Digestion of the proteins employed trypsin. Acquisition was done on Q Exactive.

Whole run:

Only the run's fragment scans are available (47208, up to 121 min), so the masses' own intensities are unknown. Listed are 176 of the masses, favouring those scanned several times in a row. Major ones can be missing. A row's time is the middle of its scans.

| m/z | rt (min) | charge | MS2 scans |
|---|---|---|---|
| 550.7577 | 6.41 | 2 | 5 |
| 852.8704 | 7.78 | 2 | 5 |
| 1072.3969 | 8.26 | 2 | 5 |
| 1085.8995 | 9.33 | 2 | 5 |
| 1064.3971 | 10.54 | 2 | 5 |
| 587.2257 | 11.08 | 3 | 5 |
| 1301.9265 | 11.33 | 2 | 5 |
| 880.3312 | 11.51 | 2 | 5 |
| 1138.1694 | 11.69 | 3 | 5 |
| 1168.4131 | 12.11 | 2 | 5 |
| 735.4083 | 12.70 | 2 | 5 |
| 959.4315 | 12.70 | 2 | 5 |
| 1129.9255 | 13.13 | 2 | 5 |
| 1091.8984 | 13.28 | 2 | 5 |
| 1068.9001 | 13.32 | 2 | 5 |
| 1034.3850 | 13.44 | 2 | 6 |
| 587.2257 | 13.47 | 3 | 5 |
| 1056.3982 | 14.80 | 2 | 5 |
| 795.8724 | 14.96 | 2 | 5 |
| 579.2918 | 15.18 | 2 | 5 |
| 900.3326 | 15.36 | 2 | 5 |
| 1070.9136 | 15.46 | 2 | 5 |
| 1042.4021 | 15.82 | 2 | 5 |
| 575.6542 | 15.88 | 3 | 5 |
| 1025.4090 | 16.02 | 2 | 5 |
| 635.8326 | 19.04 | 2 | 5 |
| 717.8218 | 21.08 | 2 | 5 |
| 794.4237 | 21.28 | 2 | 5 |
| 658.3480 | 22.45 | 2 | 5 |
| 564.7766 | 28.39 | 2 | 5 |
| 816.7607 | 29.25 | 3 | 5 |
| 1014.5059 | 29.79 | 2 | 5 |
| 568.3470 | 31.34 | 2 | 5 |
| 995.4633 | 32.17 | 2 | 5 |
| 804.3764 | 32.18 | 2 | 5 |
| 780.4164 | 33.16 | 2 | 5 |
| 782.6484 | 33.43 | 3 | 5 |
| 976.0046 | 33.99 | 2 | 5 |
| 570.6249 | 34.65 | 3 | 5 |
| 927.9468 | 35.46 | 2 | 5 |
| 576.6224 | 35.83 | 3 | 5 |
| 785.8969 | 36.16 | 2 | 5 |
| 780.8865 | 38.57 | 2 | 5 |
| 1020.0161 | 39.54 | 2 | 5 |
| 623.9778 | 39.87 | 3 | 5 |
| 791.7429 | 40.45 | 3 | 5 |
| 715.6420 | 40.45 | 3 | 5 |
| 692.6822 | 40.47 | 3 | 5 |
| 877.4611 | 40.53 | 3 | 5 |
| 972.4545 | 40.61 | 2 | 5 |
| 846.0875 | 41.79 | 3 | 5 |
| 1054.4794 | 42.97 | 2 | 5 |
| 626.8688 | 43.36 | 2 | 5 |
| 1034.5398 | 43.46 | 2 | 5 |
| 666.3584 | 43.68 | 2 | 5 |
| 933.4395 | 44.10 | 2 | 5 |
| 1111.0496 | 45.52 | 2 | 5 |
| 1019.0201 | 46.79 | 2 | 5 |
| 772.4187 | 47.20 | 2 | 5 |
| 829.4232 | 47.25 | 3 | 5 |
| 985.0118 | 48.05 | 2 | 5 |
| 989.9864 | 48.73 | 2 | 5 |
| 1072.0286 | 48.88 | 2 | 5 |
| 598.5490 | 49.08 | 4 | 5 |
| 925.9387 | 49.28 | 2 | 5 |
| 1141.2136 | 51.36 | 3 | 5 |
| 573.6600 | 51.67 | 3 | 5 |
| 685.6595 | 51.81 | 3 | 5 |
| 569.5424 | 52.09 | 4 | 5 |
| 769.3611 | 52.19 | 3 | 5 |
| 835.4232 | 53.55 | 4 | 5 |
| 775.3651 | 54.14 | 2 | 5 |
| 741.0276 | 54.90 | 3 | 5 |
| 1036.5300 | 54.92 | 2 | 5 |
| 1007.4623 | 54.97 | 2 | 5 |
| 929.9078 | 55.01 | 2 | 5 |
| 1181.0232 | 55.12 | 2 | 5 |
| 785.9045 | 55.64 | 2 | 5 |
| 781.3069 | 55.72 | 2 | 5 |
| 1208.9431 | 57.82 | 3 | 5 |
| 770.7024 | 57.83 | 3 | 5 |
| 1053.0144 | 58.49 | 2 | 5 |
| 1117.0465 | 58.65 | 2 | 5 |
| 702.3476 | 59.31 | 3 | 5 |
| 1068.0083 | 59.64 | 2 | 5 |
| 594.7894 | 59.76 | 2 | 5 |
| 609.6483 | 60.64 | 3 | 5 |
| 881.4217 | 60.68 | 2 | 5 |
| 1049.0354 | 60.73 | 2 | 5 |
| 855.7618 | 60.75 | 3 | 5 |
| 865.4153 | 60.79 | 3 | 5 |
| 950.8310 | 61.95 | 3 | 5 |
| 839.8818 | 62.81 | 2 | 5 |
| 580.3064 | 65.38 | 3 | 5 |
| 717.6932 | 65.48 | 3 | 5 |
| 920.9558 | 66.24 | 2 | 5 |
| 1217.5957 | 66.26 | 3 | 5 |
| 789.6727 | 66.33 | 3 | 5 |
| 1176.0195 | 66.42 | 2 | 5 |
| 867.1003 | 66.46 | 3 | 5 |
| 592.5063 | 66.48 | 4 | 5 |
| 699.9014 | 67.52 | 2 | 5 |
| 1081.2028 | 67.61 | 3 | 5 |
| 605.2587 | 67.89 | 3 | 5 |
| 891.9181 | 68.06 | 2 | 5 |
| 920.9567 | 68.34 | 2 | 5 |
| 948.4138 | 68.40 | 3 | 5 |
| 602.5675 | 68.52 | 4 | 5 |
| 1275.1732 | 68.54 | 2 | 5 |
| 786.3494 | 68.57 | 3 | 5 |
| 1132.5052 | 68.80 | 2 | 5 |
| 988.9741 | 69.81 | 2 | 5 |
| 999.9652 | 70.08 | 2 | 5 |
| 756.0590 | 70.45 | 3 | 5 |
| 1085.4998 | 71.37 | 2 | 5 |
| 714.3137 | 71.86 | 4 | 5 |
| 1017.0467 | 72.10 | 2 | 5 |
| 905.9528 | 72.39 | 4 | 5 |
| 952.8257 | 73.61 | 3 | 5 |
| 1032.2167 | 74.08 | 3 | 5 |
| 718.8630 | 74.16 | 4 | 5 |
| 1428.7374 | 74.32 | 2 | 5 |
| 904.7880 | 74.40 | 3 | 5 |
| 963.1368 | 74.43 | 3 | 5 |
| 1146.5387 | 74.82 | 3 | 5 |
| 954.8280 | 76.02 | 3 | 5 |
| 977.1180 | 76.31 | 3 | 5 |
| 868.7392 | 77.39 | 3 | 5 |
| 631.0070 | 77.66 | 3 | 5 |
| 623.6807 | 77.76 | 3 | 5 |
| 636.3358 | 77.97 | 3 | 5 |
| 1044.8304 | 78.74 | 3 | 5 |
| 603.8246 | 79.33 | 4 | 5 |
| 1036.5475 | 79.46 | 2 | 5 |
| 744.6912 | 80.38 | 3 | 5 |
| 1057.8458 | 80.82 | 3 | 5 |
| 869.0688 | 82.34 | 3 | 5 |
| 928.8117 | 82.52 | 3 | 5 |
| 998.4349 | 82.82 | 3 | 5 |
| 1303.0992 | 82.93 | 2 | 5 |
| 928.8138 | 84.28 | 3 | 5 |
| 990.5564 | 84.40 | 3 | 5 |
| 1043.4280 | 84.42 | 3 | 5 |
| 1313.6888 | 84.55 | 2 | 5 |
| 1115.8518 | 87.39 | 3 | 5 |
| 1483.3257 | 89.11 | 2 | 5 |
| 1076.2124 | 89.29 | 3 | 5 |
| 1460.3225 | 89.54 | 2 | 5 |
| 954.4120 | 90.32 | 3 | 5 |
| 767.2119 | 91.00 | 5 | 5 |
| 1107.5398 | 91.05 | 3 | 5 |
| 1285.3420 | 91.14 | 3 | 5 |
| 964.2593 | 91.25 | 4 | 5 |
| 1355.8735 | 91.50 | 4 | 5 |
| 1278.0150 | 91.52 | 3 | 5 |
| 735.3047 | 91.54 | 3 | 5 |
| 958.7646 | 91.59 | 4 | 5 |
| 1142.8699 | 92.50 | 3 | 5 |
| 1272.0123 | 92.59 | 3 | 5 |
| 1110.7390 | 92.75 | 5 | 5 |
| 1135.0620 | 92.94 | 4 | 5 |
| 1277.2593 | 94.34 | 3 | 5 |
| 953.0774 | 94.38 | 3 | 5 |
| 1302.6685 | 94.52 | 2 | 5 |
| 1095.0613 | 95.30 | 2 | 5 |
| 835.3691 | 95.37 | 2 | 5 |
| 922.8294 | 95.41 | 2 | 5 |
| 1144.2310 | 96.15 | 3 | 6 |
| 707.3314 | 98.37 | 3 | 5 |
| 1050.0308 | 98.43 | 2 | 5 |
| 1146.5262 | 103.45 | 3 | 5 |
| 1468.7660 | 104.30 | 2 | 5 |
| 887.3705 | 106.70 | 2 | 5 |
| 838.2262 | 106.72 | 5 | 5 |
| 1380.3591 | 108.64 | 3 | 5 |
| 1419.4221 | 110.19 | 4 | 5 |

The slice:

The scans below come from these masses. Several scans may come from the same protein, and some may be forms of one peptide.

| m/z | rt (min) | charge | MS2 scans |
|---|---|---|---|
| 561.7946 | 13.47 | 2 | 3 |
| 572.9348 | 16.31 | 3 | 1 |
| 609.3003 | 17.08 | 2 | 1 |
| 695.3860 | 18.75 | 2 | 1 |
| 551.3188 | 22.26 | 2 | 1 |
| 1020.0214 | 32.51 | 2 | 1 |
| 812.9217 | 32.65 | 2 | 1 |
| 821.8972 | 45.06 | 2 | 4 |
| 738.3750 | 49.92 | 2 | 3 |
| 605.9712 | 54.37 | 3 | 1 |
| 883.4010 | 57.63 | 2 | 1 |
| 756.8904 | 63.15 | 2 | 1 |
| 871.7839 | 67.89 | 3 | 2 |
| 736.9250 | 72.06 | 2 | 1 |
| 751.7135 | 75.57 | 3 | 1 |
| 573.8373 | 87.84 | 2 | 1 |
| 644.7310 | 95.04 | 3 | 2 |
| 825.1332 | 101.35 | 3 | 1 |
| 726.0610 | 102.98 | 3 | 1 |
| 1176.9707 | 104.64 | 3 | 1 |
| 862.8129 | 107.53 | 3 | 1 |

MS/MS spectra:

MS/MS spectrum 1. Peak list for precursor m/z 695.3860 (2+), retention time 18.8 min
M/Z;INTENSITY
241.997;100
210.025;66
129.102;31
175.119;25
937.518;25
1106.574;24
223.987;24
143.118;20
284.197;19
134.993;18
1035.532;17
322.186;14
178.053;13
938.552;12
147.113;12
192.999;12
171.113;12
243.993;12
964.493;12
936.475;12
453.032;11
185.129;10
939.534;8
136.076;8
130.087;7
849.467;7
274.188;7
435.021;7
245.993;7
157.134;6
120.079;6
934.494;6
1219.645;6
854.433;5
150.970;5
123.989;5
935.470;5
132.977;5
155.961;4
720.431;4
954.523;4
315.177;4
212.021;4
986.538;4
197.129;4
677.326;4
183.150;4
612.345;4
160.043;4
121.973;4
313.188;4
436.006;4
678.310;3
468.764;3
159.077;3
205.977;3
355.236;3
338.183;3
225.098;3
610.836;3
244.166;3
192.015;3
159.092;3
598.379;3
Top hit: GILAADESSGTIKK (prob. 99%)
Identified fragments: 147.113 -> y1 +K, 720.431 -> y7, 849.467 -> y8 +E, 964.493 -> y9 +D, 1035.532 -> y10 +A, 1106.574 -> y11 +A, 1219.645 -> y12 +L, 171.113 -> b2 +GI, 284.197 -> b3 +L, 355.236 -> b4 +A, 129.102 -> y1-H2O, 130.087 -> y1-NH3, 143.118 -> a2

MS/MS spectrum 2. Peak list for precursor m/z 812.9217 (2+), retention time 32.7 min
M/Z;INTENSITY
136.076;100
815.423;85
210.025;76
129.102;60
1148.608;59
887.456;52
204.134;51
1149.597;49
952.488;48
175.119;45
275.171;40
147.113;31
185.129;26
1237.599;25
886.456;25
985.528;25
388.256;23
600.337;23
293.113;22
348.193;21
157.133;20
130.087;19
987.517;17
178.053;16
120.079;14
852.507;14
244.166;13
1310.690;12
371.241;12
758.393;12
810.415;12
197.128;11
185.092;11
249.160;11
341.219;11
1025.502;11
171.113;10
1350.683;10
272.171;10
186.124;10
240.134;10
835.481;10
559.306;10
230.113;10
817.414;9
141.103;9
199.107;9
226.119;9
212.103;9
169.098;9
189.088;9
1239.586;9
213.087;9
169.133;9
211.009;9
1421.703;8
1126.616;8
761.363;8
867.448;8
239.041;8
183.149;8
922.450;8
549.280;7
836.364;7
Top hit: ALYEPVHGSAPDIAGK (prob. 99%)
Identified fragments: 147.113 -> y1 +K, 204.134 -> y2 +G, 275.171 -> y3 +A, 388.256 -> y4 +I, 600.337 -> y6 +PD, 815.423 -> y9 +GSA, 952.488 -> y10 +H, 1148.608 -> y12 +PV, 185.129 -> b2 +AL, 348.193 -> b3 +Y, 810.415 -> b7, 867.448 -> b8 +G, 1025.502 -> b10 +SA, 1237.599 -> b12 +PD, 1350.683 -> b13 +I, 1421.703 -> b14 +A, 129.102 -> y1-H2O, 130.087 -> y1-NH3, 186.124 -> y2-H2O, 157.133 -> a2, 141.103 -> int. AP-CO, 169.098 -> int. AP, 169.133 -> int. PV-CO, 185.092 -> int. PD-CO, 197.128 -> int. PV, 213.087 -> int. PD, 293.113 -> int. YE, 549.280 -> int. PVHGSA, 136.076 -> imm Y

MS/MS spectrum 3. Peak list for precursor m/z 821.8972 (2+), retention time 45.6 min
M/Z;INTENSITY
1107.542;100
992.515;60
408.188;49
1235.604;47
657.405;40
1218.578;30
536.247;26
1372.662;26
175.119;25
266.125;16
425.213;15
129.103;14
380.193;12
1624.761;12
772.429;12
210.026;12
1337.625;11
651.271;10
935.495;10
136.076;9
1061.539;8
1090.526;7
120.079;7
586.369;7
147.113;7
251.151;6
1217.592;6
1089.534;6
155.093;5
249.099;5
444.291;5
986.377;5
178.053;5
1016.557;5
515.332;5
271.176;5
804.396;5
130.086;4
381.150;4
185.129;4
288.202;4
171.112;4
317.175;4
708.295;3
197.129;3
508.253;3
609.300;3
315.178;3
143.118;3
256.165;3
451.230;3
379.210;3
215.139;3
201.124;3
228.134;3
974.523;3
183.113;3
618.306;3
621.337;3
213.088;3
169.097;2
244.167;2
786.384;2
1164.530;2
Top hit: VS[Dehydrated]NPVVELDGDEMTR (prob. 75%)
Identified fragments: 175.119 -> y1 +R, 536.247 -> y4 +EMT, 651.271 -> y5 +D, 708.295 -> y6 +G, 1164.530 -> y10, 169.097 -> b2 +VS[Dehydrated], 380.193 -> b4 +NP, 935.495 -> b9, 992.515 -> b10 +G, 1107.542 -> b11 +D, 1089.534 -> b11-H2O, 1090.526 -> b11-NH3, 1218.578 -> b12-H2O, 197.129 -> int. PV

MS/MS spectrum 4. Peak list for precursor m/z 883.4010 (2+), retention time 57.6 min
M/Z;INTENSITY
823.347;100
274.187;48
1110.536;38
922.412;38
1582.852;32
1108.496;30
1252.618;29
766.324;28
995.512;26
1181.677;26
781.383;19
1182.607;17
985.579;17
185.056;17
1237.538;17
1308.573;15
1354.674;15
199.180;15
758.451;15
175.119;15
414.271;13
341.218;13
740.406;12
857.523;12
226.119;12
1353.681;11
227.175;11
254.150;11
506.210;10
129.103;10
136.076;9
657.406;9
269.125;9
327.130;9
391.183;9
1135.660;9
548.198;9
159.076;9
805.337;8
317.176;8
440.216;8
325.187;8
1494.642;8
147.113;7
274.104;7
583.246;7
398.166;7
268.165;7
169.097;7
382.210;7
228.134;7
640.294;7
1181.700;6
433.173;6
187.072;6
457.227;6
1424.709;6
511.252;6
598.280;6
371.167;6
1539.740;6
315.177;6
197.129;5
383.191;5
Top hit: GTIDAAEWVGPYDDEK (prob. 99%)
Identified fragments: 147.113 -> y1 +K, 391.183 -> y3 +DE, 506.210 -> y4 +D, 766.324 -> y6 +PY, 823.347 -> y7 +G, 922.412 -> y8 +V, 1108.496 -> y9 +W, 1237.538 -> y10 +E, 1308.573 -> y11 +A, 1494.642 -> y13 +DA, 159.076 -> b2 +GT, 129.103 -> y1-H2O, 805.337 -> y7-H2O, 254.150 -> b3-H2O, 440.216 -> b5-H2O, 511.252 -> b6-H2O, 640.294 -> b7-H2O, 433.173 -> int. GPYD, 136.076 -> imm Y

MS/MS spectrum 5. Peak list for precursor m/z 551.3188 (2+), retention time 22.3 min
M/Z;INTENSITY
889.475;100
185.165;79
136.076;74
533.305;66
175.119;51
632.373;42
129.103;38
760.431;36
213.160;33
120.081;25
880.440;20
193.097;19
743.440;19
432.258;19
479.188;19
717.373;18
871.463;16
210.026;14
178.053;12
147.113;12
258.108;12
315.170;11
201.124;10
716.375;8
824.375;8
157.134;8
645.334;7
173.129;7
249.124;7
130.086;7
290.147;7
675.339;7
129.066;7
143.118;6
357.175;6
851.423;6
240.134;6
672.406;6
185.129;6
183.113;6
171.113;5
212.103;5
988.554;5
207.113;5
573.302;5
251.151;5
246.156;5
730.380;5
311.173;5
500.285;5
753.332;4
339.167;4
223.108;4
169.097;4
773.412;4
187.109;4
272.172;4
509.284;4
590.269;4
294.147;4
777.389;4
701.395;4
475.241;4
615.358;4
Top hit: LVEQVTGTVR (prob. 99%)
Identified fragments: 175.119 -> y1 +R, 432.258 -> y4 +GTV, 533.305 -> y5 +T, 632.373 -> y6 +V, 760.431 -> y7 +Q, 889.475 -> y8 +E, 213.160 -> b2 +LV, 871.463 -> y8-H2O, 185.165 -> a2, 173.129 -> int. VT-CO, 183.113 -> int. VT-H2O, 201.124 -> int. VT, 258.108 -> int. EQ, 339.167 -> int. VEQ-H2O, 357.175 -> int. VEQ

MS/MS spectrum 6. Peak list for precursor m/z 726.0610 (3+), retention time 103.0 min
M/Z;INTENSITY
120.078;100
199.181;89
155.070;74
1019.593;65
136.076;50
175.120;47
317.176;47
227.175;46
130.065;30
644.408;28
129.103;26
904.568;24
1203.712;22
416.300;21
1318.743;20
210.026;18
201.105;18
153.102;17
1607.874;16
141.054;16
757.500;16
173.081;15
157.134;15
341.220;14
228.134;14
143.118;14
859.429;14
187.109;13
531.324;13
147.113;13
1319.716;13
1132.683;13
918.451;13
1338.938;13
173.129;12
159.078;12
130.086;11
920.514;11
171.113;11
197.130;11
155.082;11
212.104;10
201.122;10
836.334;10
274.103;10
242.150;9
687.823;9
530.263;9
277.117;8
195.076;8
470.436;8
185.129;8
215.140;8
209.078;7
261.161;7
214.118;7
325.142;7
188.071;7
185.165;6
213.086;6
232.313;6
Top hit: ILNPMGTMDAIDFLLDKLR (prob. 99%)
Identified fragments: 175.120 -> y1 +R, 416.300 -> y3 +KL, 531.324 -> y4 +D, 644.408 -> y5 +L, 757.500 -> y6 +L, 904.568 -> y7 +F, 1019.593 -> y8 +D, 1132.683 -> y9 +I, 1203.712 -> y10 +A, 1318.743 -> y11 +D, 1607.874 -> y14 +GTM, 227.175 -> b2 +IL, 341.220 -> b3 +N, 199.181 -> a2, 157.134 -> int. AI-CO, 159.078 -> int. GT, 185.129 -> int. AI, 212.104 -> int. NP, 228.134 -> int. LN, 261.161 -> int. FL, 120.078 -> imm F

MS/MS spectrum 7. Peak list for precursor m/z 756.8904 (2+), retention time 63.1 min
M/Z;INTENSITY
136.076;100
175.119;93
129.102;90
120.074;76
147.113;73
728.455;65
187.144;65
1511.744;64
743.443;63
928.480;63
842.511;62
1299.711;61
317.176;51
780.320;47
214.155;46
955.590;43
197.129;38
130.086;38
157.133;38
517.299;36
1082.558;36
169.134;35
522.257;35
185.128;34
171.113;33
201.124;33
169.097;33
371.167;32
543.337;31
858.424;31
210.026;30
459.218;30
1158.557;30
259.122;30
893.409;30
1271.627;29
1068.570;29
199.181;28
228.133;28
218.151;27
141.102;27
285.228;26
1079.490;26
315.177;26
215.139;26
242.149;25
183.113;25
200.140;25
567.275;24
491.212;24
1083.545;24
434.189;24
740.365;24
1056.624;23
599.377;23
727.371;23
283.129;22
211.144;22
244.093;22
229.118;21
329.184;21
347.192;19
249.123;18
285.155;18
Top hit: QLLDDPWQGIEAK (prob. 99%)
Identified fragments: 147.113 -> y1 +K, 218.151 -> y2 +A, 347.192 -> y3 +E, 517.299 -> y5 +GI, 928.480 -> y8 +PWQ, 522.257 -> y9(2+) +D, 1158.557 -> y10 +D, 1271.627 -> y11 +L, 242.149 -> b2 +QL, 129.102 -> y1-H2O, 130.086 -> y1-NH3, 200.140 -> y2-H2O, 201.124 -> y2-NH3, 329.184 -> y3-H2O, 567.275 -> b5-H2O, 214.155 -> a2

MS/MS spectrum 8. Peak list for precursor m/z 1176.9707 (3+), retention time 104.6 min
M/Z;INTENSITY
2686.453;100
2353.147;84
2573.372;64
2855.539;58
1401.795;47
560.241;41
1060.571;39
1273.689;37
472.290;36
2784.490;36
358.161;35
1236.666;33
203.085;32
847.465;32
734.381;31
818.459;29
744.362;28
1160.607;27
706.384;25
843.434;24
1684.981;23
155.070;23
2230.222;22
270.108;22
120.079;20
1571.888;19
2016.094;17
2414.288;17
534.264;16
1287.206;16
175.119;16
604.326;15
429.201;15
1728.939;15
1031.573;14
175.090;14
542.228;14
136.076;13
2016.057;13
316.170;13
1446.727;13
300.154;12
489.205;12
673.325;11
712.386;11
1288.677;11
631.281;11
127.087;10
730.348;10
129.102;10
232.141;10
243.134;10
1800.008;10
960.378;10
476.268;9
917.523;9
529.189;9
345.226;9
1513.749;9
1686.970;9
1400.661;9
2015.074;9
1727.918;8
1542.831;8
Top hit: AMLEDIAILTGGQAISEDLGIKLENVTLKM[Oxidation]LGR (prob. 90%)
Identified fragments: 175.119 -> y1 +R, 232.141 -> y2 +G, 345.226 -> y3 +L, 203.085 -> b2 +AM, 316.170 -> b3 +L, 560.241 -> b5 +ED, 673.325 -> b6 +I, 744.362 -> b7 +A, 2015.074 -> y18-NH3, 542.228 -> b5-H2O, 175.090 -> a2, 2016.094 -> y18-NH3 isotope

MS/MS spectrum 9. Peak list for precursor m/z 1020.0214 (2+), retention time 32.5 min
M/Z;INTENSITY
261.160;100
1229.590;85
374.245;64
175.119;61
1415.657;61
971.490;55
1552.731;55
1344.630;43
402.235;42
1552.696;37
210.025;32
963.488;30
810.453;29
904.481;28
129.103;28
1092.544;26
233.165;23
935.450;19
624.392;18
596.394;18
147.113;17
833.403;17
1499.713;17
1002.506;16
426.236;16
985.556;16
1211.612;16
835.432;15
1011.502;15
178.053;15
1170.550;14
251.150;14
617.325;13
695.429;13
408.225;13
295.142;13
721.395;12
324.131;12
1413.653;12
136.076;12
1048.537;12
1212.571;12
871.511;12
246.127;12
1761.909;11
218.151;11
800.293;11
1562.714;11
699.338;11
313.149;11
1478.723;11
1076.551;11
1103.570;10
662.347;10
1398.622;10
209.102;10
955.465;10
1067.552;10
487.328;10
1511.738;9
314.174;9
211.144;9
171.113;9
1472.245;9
Top hit: IFILHADHEQNASTSTVR (prob. 99%)
Identified fragments: 175.119 -> y1 +R, 721.395 -> y7, 835.432 -> y8 +N, 963.488 -> y9 +Q, 1092.544 -> y10 +E, 1229.590 -> y11 +H, 1344.630 -> y12 +D, 1415.657 -> y13 +A, 1552.696 -> y14 +H, 833.403 -> y15(2+) +L, 261.160 -> b2 +IF, 374.245 -> b3 +I, 487.328 -> b4 +L, 624.392 -> b5 +H, 695.429 -> b6 +A, 810.453 -> b7 +D, 1076.551 -> b9 +HE, 1212.571 -> y11-NH3, 1398.622 -> y13-NH3, 233.165 -> a2, 596.394 -> a5, 1011.502 -> parent-NH3(2+), 209.102 -> int. HA, 251.150 -> int. LH, 324.131 -> int. HAD

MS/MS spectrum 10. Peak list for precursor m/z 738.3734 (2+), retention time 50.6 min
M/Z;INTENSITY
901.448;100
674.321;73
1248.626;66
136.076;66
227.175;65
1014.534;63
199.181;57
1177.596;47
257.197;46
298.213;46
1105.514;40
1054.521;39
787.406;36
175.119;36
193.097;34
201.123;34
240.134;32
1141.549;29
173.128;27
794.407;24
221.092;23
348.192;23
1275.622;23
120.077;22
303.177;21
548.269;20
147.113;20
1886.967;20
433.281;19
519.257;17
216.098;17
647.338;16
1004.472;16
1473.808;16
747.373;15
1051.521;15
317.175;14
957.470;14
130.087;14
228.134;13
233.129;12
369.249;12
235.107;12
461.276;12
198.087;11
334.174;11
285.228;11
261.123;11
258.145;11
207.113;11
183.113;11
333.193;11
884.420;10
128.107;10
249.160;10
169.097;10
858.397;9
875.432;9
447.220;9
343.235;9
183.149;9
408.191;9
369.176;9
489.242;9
Top hit: GYISPYFVTNADK via the M+1 peak (prob. 99%)
Identified fragments: 147.113 -> y1 +K, 447.220 -> y4 +NAD, 548.269 -> y5 +T, 647.338 -> y6 +V, 794.407 -> y7 +F, 957.470 -> y8 +Y, 1054.521 -> y9 +P, 1141.549 -> y10 +S, 221.092 -> b2 +GY, 334.174 -> b3 +I, 130.087 -> y1-NH3, 519.257 -> y9-NH3(2+), 193.097 -> a2, 348.192 -> int. FVT, 408.191 -> int. PYF, 136.076 -> imm Y

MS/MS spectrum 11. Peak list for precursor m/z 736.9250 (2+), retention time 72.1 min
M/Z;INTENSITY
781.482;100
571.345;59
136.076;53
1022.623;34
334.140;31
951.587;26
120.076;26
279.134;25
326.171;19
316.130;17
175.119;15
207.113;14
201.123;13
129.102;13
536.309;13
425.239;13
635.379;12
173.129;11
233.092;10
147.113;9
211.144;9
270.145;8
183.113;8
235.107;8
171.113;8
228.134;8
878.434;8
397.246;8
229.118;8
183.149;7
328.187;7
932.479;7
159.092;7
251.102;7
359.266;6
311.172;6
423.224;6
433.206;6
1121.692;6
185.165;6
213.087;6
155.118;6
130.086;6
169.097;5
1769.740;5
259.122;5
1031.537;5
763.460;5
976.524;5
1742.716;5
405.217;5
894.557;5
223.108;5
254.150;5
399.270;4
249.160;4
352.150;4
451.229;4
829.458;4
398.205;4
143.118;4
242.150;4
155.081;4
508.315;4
Top hit: YSTVAGIPLPDLVK (prob. 99%)
Identified fragments: 147.113 -> y1 +K, 359.266 -> y3 +LV, 571.345 -> y5 +PD, 781.482 -> y7 +PL, 951.587 -> y9 +GI, 1022.623 -> y10 +A, 1121.692 -> y11 +V, 251.102 -> b2 +YS, 352.150 -> b3 +T, 129.102 -> y1-H2O, 130.086 -> y1-NH3, 233.092 -> b2-H2O, 334.140 -> b3-H2O, 433.206 -> b4-H2O, 223.108 -> a2, 143.118 -> int. VA-CO, 171.113 -> int. VA, 173.129 -> int. TV-CO, 183.113 -> int. TV-H2O, 183.149 -> int. IP-CO, 201.123 -> int. TV, 211.144 -> int. IP, 213.087 -> int. PD, 228.134 -> int. VAG, 229.118 -> int. DL, 242.150 -> int. AGI, 326.171 -> int. LPD, 328.187 -> int. DLV, 423.224 -> int. PLPD, 425.239 -> int. PDLV, 536.309 -> int. PLPDL, 635.379 -> int. PLPDLV, 136.076 -> imm Y

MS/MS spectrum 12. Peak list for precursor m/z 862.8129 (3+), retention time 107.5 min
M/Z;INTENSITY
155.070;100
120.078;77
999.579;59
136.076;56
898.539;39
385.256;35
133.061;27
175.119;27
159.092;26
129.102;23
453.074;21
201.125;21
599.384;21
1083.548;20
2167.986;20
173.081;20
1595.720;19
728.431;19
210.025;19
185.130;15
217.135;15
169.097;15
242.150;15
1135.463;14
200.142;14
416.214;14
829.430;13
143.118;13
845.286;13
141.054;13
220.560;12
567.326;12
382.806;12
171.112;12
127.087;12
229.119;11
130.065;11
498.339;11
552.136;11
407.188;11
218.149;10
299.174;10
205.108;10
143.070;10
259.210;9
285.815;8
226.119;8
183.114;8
Top hit: DLGPALSPFNAFMILTGIETLPLR (prob. 90%)
Identified fragments: 175.119 -> y1 +R, 385.256 -> y3 +PL, 498.339 -> y4 +L, 599.384 -> y5 +T, 728.431 -> y6 +E, 898.539 -> y8 +GI, 999.579 -> y9 +T, 229.119 -> b2 +DL, 1083.548 -> b11, 201.125 -> a2, 226.119 -> int. GPA

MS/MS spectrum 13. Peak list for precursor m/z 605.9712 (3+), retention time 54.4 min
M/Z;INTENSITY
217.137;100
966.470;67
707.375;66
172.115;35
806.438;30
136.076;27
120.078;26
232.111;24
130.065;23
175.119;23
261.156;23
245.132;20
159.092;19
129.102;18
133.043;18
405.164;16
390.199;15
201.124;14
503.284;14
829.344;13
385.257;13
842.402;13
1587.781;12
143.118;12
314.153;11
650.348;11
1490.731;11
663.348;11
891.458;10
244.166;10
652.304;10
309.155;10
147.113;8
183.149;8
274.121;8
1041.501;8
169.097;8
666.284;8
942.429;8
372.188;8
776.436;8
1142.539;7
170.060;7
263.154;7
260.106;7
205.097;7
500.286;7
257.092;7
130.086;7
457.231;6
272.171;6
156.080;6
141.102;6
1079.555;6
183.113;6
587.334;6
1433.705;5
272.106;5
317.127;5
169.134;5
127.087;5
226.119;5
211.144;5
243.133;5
Top hit: no confident match

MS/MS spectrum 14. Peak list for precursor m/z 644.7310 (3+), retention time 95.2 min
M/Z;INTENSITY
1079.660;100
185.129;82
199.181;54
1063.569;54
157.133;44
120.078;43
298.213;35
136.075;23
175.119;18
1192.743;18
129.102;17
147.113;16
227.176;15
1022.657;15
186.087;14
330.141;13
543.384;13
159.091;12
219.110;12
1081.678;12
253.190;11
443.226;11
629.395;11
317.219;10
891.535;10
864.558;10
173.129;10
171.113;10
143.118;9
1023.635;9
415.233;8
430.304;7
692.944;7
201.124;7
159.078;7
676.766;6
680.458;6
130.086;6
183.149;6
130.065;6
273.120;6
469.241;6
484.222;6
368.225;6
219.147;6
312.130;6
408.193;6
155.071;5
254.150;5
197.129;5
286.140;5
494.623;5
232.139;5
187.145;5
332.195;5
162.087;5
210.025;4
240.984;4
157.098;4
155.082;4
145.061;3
Top hit: IALIGSGQIGGTLAHLIGLK (prob. 99%)
Identified fragments: 147.113 -> y1 +K, 317.219 -> y3 +GL, 430.304 -> y4 +I, 543.384 -> y5 +L, 1079.660 -> y11, 1192.743 -> y12 +I, 185.129 -> b2 +IA, 298.213 -> b3 +L, 129.102 -> y1-H2O, 130.086 -> y1-NH3, 157.133 -> a2, 273.120 -> int. SGQ, 330.141 -> int. GSGQ

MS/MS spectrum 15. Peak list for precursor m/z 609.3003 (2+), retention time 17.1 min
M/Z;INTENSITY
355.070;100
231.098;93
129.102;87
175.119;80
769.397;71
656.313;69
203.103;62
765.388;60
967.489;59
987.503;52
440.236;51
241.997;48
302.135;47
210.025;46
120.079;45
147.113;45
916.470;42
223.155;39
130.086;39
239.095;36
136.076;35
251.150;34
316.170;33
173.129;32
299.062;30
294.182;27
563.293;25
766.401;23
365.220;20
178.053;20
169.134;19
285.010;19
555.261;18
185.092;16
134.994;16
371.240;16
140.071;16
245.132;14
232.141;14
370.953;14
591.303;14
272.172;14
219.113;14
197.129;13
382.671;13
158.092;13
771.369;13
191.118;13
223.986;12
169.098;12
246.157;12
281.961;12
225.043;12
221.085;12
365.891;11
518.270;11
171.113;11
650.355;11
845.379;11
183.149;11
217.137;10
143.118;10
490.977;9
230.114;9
Top hit: TEAFLTDAHGR (prob. 99%)
Identified fragments: 175.119 -> y1 +R, 232.141 -> y2 +G, 440.236 -> y4 +AH, 555.261 -> y5 +D, 656.313 -> y6 +T, 769.397 -> y7 +L, 916.470 -> y8 +F, 987.503 -> y9 +A, 231.098 -> b2 +TE, 302.135 -> b3 +A, 158.092 -> y1-NH3, 203.103 -> a2, 120.079 -> imm F

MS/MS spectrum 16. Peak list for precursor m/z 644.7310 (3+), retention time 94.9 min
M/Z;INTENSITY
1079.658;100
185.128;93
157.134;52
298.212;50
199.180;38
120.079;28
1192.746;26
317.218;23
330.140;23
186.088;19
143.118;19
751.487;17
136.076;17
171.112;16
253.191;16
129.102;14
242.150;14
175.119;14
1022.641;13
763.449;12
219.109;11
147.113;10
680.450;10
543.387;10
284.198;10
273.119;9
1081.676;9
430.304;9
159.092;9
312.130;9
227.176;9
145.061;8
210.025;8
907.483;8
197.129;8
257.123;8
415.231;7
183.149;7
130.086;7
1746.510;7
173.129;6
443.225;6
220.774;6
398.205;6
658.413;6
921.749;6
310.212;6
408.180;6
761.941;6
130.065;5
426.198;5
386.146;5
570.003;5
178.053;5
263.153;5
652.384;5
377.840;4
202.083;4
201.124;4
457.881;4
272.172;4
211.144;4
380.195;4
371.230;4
Same precursor as scan 14 and at about the same time. The peaks in common include scan 14's b2, b3, y1, y3, y4, y5, y11 and y12.
Top hit: IALIGSGQIGGTLAHLIGLK (prob. 99%)
Identified fragments: 147.113 -> y1 +K, 317.218 -> y3 +GL, 430.304 -> y4 +I, 543.387 -> y5 +L, 680.450 -> y6 +H, 751.487 -> y7 +A, 1022.641 -> y10 +GTL, 1079.658 -> y11 +G, 1192.746 -> y12 +I, 185.128 -> b2 +IA, 298.212 -> b3 +L, 129.102 -> y1-H2O, 130.086 -> y1-NH3, 652.384 -> y13-NH3(2+), 157.134 -> a2, 143.118 -> int. IG-CO, 145.061 -> int. GS, 171.112 -> int. IG, 186.088 -> int. GQ, 199.180 -> int. LI-CO, 202.083 -> int. GSG, 227.176 -> int. LI, 242.150 -> int. QI, 273.119 -> int. SGQ, 284.198 -> int. LIG, 330.140 -> int. GSGQ, 371.230 -> int. LIGS

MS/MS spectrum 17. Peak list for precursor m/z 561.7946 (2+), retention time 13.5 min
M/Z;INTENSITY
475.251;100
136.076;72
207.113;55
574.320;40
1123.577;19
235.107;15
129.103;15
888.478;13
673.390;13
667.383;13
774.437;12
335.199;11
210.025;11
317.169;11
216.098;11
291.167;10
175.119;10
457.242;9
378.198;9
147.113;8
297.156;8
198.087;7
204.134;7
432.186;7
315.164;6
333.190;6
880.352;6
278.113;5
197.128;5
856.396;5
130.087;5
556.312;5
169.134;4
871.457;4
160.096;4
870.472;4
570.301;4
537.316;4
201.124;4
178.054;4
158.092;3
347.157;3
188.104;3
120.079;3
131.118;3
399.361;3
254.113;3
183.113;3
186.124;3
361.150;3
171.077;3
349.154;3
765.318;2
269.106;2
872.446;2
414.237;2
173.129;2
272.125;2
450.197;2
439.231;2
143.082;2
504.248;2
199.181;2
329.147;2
Top hit: AYNTVVPSSGK (prob. 99%)
Identified fragments: 147.113 -> y1 +K, 204.134 -> y2 +G, 291.167 -> y3 +S, 378.198 -> y4 +S, 475.251 -> y5 +P, 574.320 -> y6 +V, 673.390 -> y7 +V, 774.437 -> y8 +T, 888.478 -> y9 +N, 235.107 -> b2 +AY, 349.154 -> b3 +N, 450.197 -> b4 +T, 129.103 -> y1-H2O, 130.087 -> y1-NH3, 186.124 -> y2-H2O, 457.242 -> y5-H2O, 556.312 -> y6-H2O, 870.472 -> y9-H2O, 871.457 -> y9-NH3, 432.186 -> b4-H2O, 207.113 -> a2, 169.134 -> int. VP-CO, 173.129 -> int. TV-CO, 183.113 -> int. TV-H2O, 188.104 -> int. NT-CO, 197.128 -> int. VP, 198.087 -> int. NT-H2O, 201.124 -> int. TV, 216.098 -> int. NT, 254.113 -> int. PSS-H2O, 272.125 -> int. PSS, 278.113 -> int. YN, 297.156 -> int. NTV-H2O, 315.164 -> int. NTV, 329.147 -> int. PSSG, 414.237 -> int. NTVV, 136.076 -> imm Y

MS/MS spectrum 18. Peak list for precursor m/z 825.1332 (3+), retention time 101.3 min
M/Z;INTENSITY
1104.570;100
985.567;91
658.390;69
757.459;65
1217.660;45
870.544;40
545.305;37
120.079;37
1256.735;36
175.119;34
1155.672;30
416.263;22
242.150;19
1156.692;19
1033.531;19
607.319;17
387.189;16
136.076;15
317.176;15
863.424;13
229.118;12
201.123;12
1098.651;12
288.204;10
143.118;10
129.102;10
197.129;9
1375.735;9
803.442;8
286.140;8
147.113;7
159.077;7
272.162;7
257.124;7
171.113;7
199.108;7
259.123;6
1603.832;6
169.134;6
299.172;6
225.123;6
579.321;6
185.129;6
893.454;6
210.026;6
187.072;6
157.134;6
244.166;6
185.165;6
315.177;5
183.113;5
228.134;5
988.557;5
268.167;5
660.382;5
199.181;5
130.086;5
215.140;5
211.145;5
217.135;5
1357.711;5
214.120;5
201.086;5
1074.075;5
Top hit: LQVEHPVTEAITGLDLVELQLR (prob. 98%)
Identified fragments: 175.119 -> y1 +R, 288.204 -> y2 +L, 416.263 -> y3 +Q, 658.390 -> y5 +EL, 757.459 -> y6 +V, 870.544 -> y7 +L, 985.567 -> y8 +D, 1098.651 -> y9 +L, 1155.672 -> y10 +G, 1256.735 -> y11 +T, 242.150 -> b2 +LQ, 607.319 -> b5 +VEH, 803.442 -> b7 +PV, 1033.531 -> b9 +TE, 1104.570 -> b10 +A, 1217.660 -> b11 +I, 1375.735 -> b13 +TG, 1603.832 -> b15 +LD, 225.123 -> b2-NH3, 1357.711 -> b13-H2O, 579.321 -> a5, 143.118 -> int. GL-CO, 157.134 -> int. AI-CO, 159.077 -> int. TG, 169.134 -> int. PV-CO, 171.113 -> int. GL, 183.113 -> int. VT-H2O, 185.129 -> int. AI, 197.129 -> int. PV, 201.086 -> int. EA, 201.123 -> int. VT, 215.140 -> int. IT, 228.134 -> int. QV, 229.118 -> int. VE, 272.162 -> int. ITG, 286.140 -> int. GLD, 387.189 -> int. TGLD

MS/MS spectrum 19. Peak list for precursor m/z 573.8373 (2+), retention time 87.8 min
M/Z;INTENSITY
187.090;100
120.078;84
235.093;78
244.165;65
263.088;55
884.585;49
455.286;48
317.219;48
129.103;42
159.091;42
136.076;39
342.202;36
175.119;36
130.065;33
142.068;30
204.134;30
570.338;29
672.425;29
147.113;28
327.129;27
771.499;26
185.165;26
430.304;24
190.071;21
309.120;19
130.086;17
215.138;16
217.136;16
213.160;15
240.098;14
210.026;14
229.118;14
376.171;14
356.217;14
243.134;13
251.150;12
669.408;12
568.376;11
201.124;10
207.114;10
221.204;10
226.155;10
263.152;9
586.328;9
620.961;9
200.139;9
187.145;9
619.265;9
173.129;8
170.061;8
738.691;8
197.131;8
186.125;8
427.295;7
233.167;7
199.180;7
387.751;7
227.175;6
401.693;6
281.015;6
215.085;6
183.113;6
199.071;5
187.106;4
Top hit: MMLVEIILGK (prob. 98%)
Identified fragments: 147.113 -> y1 +K, 204.134 -> y2 +G, 317.219 -> y3 +L, 430.304 -> y4 +I, 672.425 -> y6 +EI, 771.499 -> y7 +V, 884.585 -> y8 +L, 263.088 -> b2 +MM, 376.171 -> b3 +L, 129.103 -> y1-H2O, 130.086 -> y1-NH3, 186.125 -> y2-H2O, 187.106 -> y2-NH3, 235.093 -> a2, 342.202 -> int. LVE, 356.217 -> int. EII, 455.286 -> int. LVEI

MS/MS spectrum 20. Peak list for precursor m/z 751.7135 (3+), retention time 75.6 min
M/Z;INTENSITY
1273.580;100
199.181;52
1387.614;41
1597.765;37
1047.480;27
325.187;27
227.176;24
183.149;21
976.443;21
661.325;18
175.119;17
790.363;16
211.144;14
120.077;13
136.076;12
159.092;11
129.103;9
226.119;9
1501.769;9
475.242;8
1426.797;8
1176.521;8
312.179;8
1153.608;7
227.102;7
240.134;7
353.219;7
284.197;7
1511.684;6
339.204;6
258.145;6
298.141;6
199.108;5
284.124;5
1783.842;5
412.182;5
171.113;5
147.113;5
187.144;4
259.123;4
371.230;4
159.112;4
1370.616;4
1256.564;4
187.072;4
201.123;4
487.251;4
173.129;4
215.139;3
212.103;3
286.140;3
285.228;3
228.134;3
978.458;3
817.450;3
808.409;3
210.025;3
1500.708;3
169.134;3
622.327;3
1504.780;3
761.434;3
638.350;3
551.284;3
Top hit: LLGSVGEPINPEAWEWYHR (prob. 99%)
Identified fragments: 175.119 -> y1 +R, 312.179 -> y2 +H, 475.242 -> y3 +Y, 661.325 -> y4 +W, 790.363 -> y5 +E, 976.443 -> y6 +W, 1047.480 -> y7 +A, 1176.521 -> y8 +E, 1273.580 -> y9 +P, 1387.614 -> y10 +N, 1500.708 -> y11 +I, 1597.765 -> y12 +P, 1783.842 -> y14 +GE, 227.176 -> b2 +LL, 284.197 -> b3 +G, 371.230 -> b4 +S, 1256.564 -> y9-NH3, 353.219 -> b4-H2O, 638.350 -> b7-H2O, 199.181 -> a2, 171.113 -> int. LG, 183.149 -> int. PI-CO, 187.072 -> int. GE, 199.108 -> int. EP-CO, 211.144 -> int. PI, 212.103 -> int. NP, 227.102 -> int. EP, 228.134 -> int. IN, 240.134 -> int. LGS-H2O, 258.145 -> int. LGS, 284.124 -> int. GEP, 286.140 -> int. VGE, 298.141 -> int. PEA, 325.187 -> int. PIN, 412.182 -> int. NPEA, 551.284 -> int. PINPE, 136.076 -> imm Y, 159.092 -> imm W

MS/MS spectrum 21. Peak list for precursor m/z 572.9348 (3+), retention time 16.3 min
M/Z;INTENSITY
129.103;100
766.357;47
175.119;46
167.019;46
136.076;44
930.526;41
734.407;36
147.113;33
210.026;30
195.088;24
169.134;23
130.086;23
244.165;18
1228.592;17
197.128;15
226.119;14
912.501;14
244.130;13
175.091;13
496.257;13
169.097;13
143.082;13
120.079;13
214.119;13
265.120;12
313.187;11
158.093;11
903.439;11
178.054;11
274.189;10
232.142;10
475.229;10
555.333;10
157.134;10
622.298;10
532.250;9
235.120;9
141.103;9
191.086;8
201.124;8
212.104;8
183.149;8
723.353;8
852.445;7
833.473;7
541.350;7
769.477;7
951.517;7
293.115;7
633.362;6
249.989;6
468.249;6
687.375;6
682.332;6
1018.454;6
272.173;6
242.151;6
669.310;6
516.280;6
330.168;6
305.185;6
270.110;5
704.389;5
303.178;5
Top hit: GVSMNPIDHPHGGGEGR (prob. 99%)
Identified fragments: 175.119 -> y1 +R, 232.142 -> y2 +G, 475.229 -> y5 +GGE, 532.250 -> y6 +G, 669.310 -> y7 +H, 766.357 -> y8 +P, 1018.454 -> y10 +DH, 1228.592 -> y12 +PI, 244.130 -> b3 +GVS, 158.093 -> y1-NH3, 226.119 -> b3-H2O, 682.332 -> b7-NH3, 129.103 -> a2

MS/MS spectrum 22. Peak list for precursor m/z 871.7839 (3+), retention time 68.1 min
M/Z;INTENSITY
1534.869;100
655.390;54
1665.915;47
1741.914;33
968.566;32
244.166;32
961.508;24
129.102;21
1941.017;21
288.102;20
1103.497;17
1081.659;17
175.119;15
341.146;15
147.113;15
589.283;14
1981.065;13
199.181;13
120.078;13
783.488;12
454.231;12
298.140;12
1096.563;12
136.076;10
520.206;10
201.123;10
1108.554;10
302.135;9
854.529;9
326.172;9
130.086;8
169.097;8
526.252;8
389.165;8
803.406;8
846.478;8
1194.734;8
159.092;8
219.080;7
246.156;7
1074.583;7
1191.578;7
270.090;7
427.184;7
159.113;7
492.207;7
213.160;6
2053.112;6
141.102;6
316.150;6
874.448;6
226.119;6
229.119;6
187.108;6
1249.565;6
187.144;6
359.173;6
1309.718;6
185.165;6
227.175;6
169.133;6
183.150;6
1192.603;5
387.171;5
Top hit: MSSVDIDTVMPQDLINAKPAAAAVR (prob. 99%)
Identified fragments: 175.119 -> y1 +R, 655.390 -> y7, 783.488 -> y8 +K, 854.529 -> y9 +A, 968.566 -> y10 +N, 1081.659 -> y11 +I, 1194.734 -> y12 +L, 1534.869 -> y15 +PQD, 1665.915 -> y16 +M, 1981.065 -> y19 +DTV, 219.080 -> b2 +MS, 520.206 -> b5 +SVD, 1096.563 -> y21-NH3(2+), 288.102 -> b3-H2O, 387.171 -> b4-H2O, 141.102 -> int. PA-CO, 159.113 -> int. SV-CO, 169.097 -> int. PA, 187.108 -> int. SV, 199.181 -> int. LI-CO, 201.123 -> int. TV, 226.119 -> int. PQ, 227.175 -> int. LI, 229.119 -> int. DI, 298.140 -> int. DTV-H2O, 302.135 -> int. SVD, 316.150 -> int. DTV, 341.146 -> int. PQD, 389.165 -> int. SSVD, 454.231 -> int. PQDL

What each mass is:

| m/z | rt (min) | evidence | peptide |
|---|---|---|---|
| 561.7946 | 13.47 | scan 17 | AYNTVVPSSGK |
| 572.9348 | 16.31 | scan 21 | GVSMNPIDHPHGGGEGR |
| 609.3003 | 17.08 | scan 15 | TEAFLTDAHGR |
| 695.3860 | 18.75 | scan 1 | GILAADESSGTIKK |
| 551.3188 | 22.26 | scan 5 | LVEQVTGTVR |
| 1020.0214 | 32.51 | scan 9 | IFILHADHEQNASTSTVR |
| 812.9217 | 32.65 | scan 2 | ALYEPVHGSAPDIAGK |
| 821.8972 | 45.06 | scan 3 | VS[Dehydrated]NPVVELDGDEMTR (uncertain) |
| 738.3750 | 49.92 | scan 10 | GYISPYFVTNADK via the M+1 peak |
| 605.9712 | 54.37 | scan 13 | unknown |
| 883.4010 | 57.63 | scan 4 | GTIDAAEWVGPYDDEK |
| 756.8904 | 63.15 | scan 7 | QLLDDPWQGIEAK |
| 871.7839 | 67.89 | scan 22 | MSSVDIDTVMPQDLINAKPAAAAVR |
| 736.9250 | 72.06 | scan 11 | YSTVAGIPLPDLVK |
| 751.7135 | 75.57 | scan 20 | LLGSVGEPINPEAWEWYHR |
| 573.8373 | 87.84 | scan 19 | MMLVEIILGK |
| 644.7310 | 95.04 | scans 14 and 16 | IALIGSGQIGGTLAHLIGLK |
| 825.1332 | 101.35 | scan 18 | LQVEHPVTEAITGLDLVELQLR |
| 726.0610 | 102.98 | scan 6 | ILNPMGTMDAIDFLLDKLR |
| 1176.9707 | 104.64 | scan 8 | AMLEDIAILTGGQAISEDLGIKLENVTLKM[Oxidation]LGR |
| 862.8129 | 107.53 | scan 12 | DLGPALSPFNAFMILTGIETLPLR |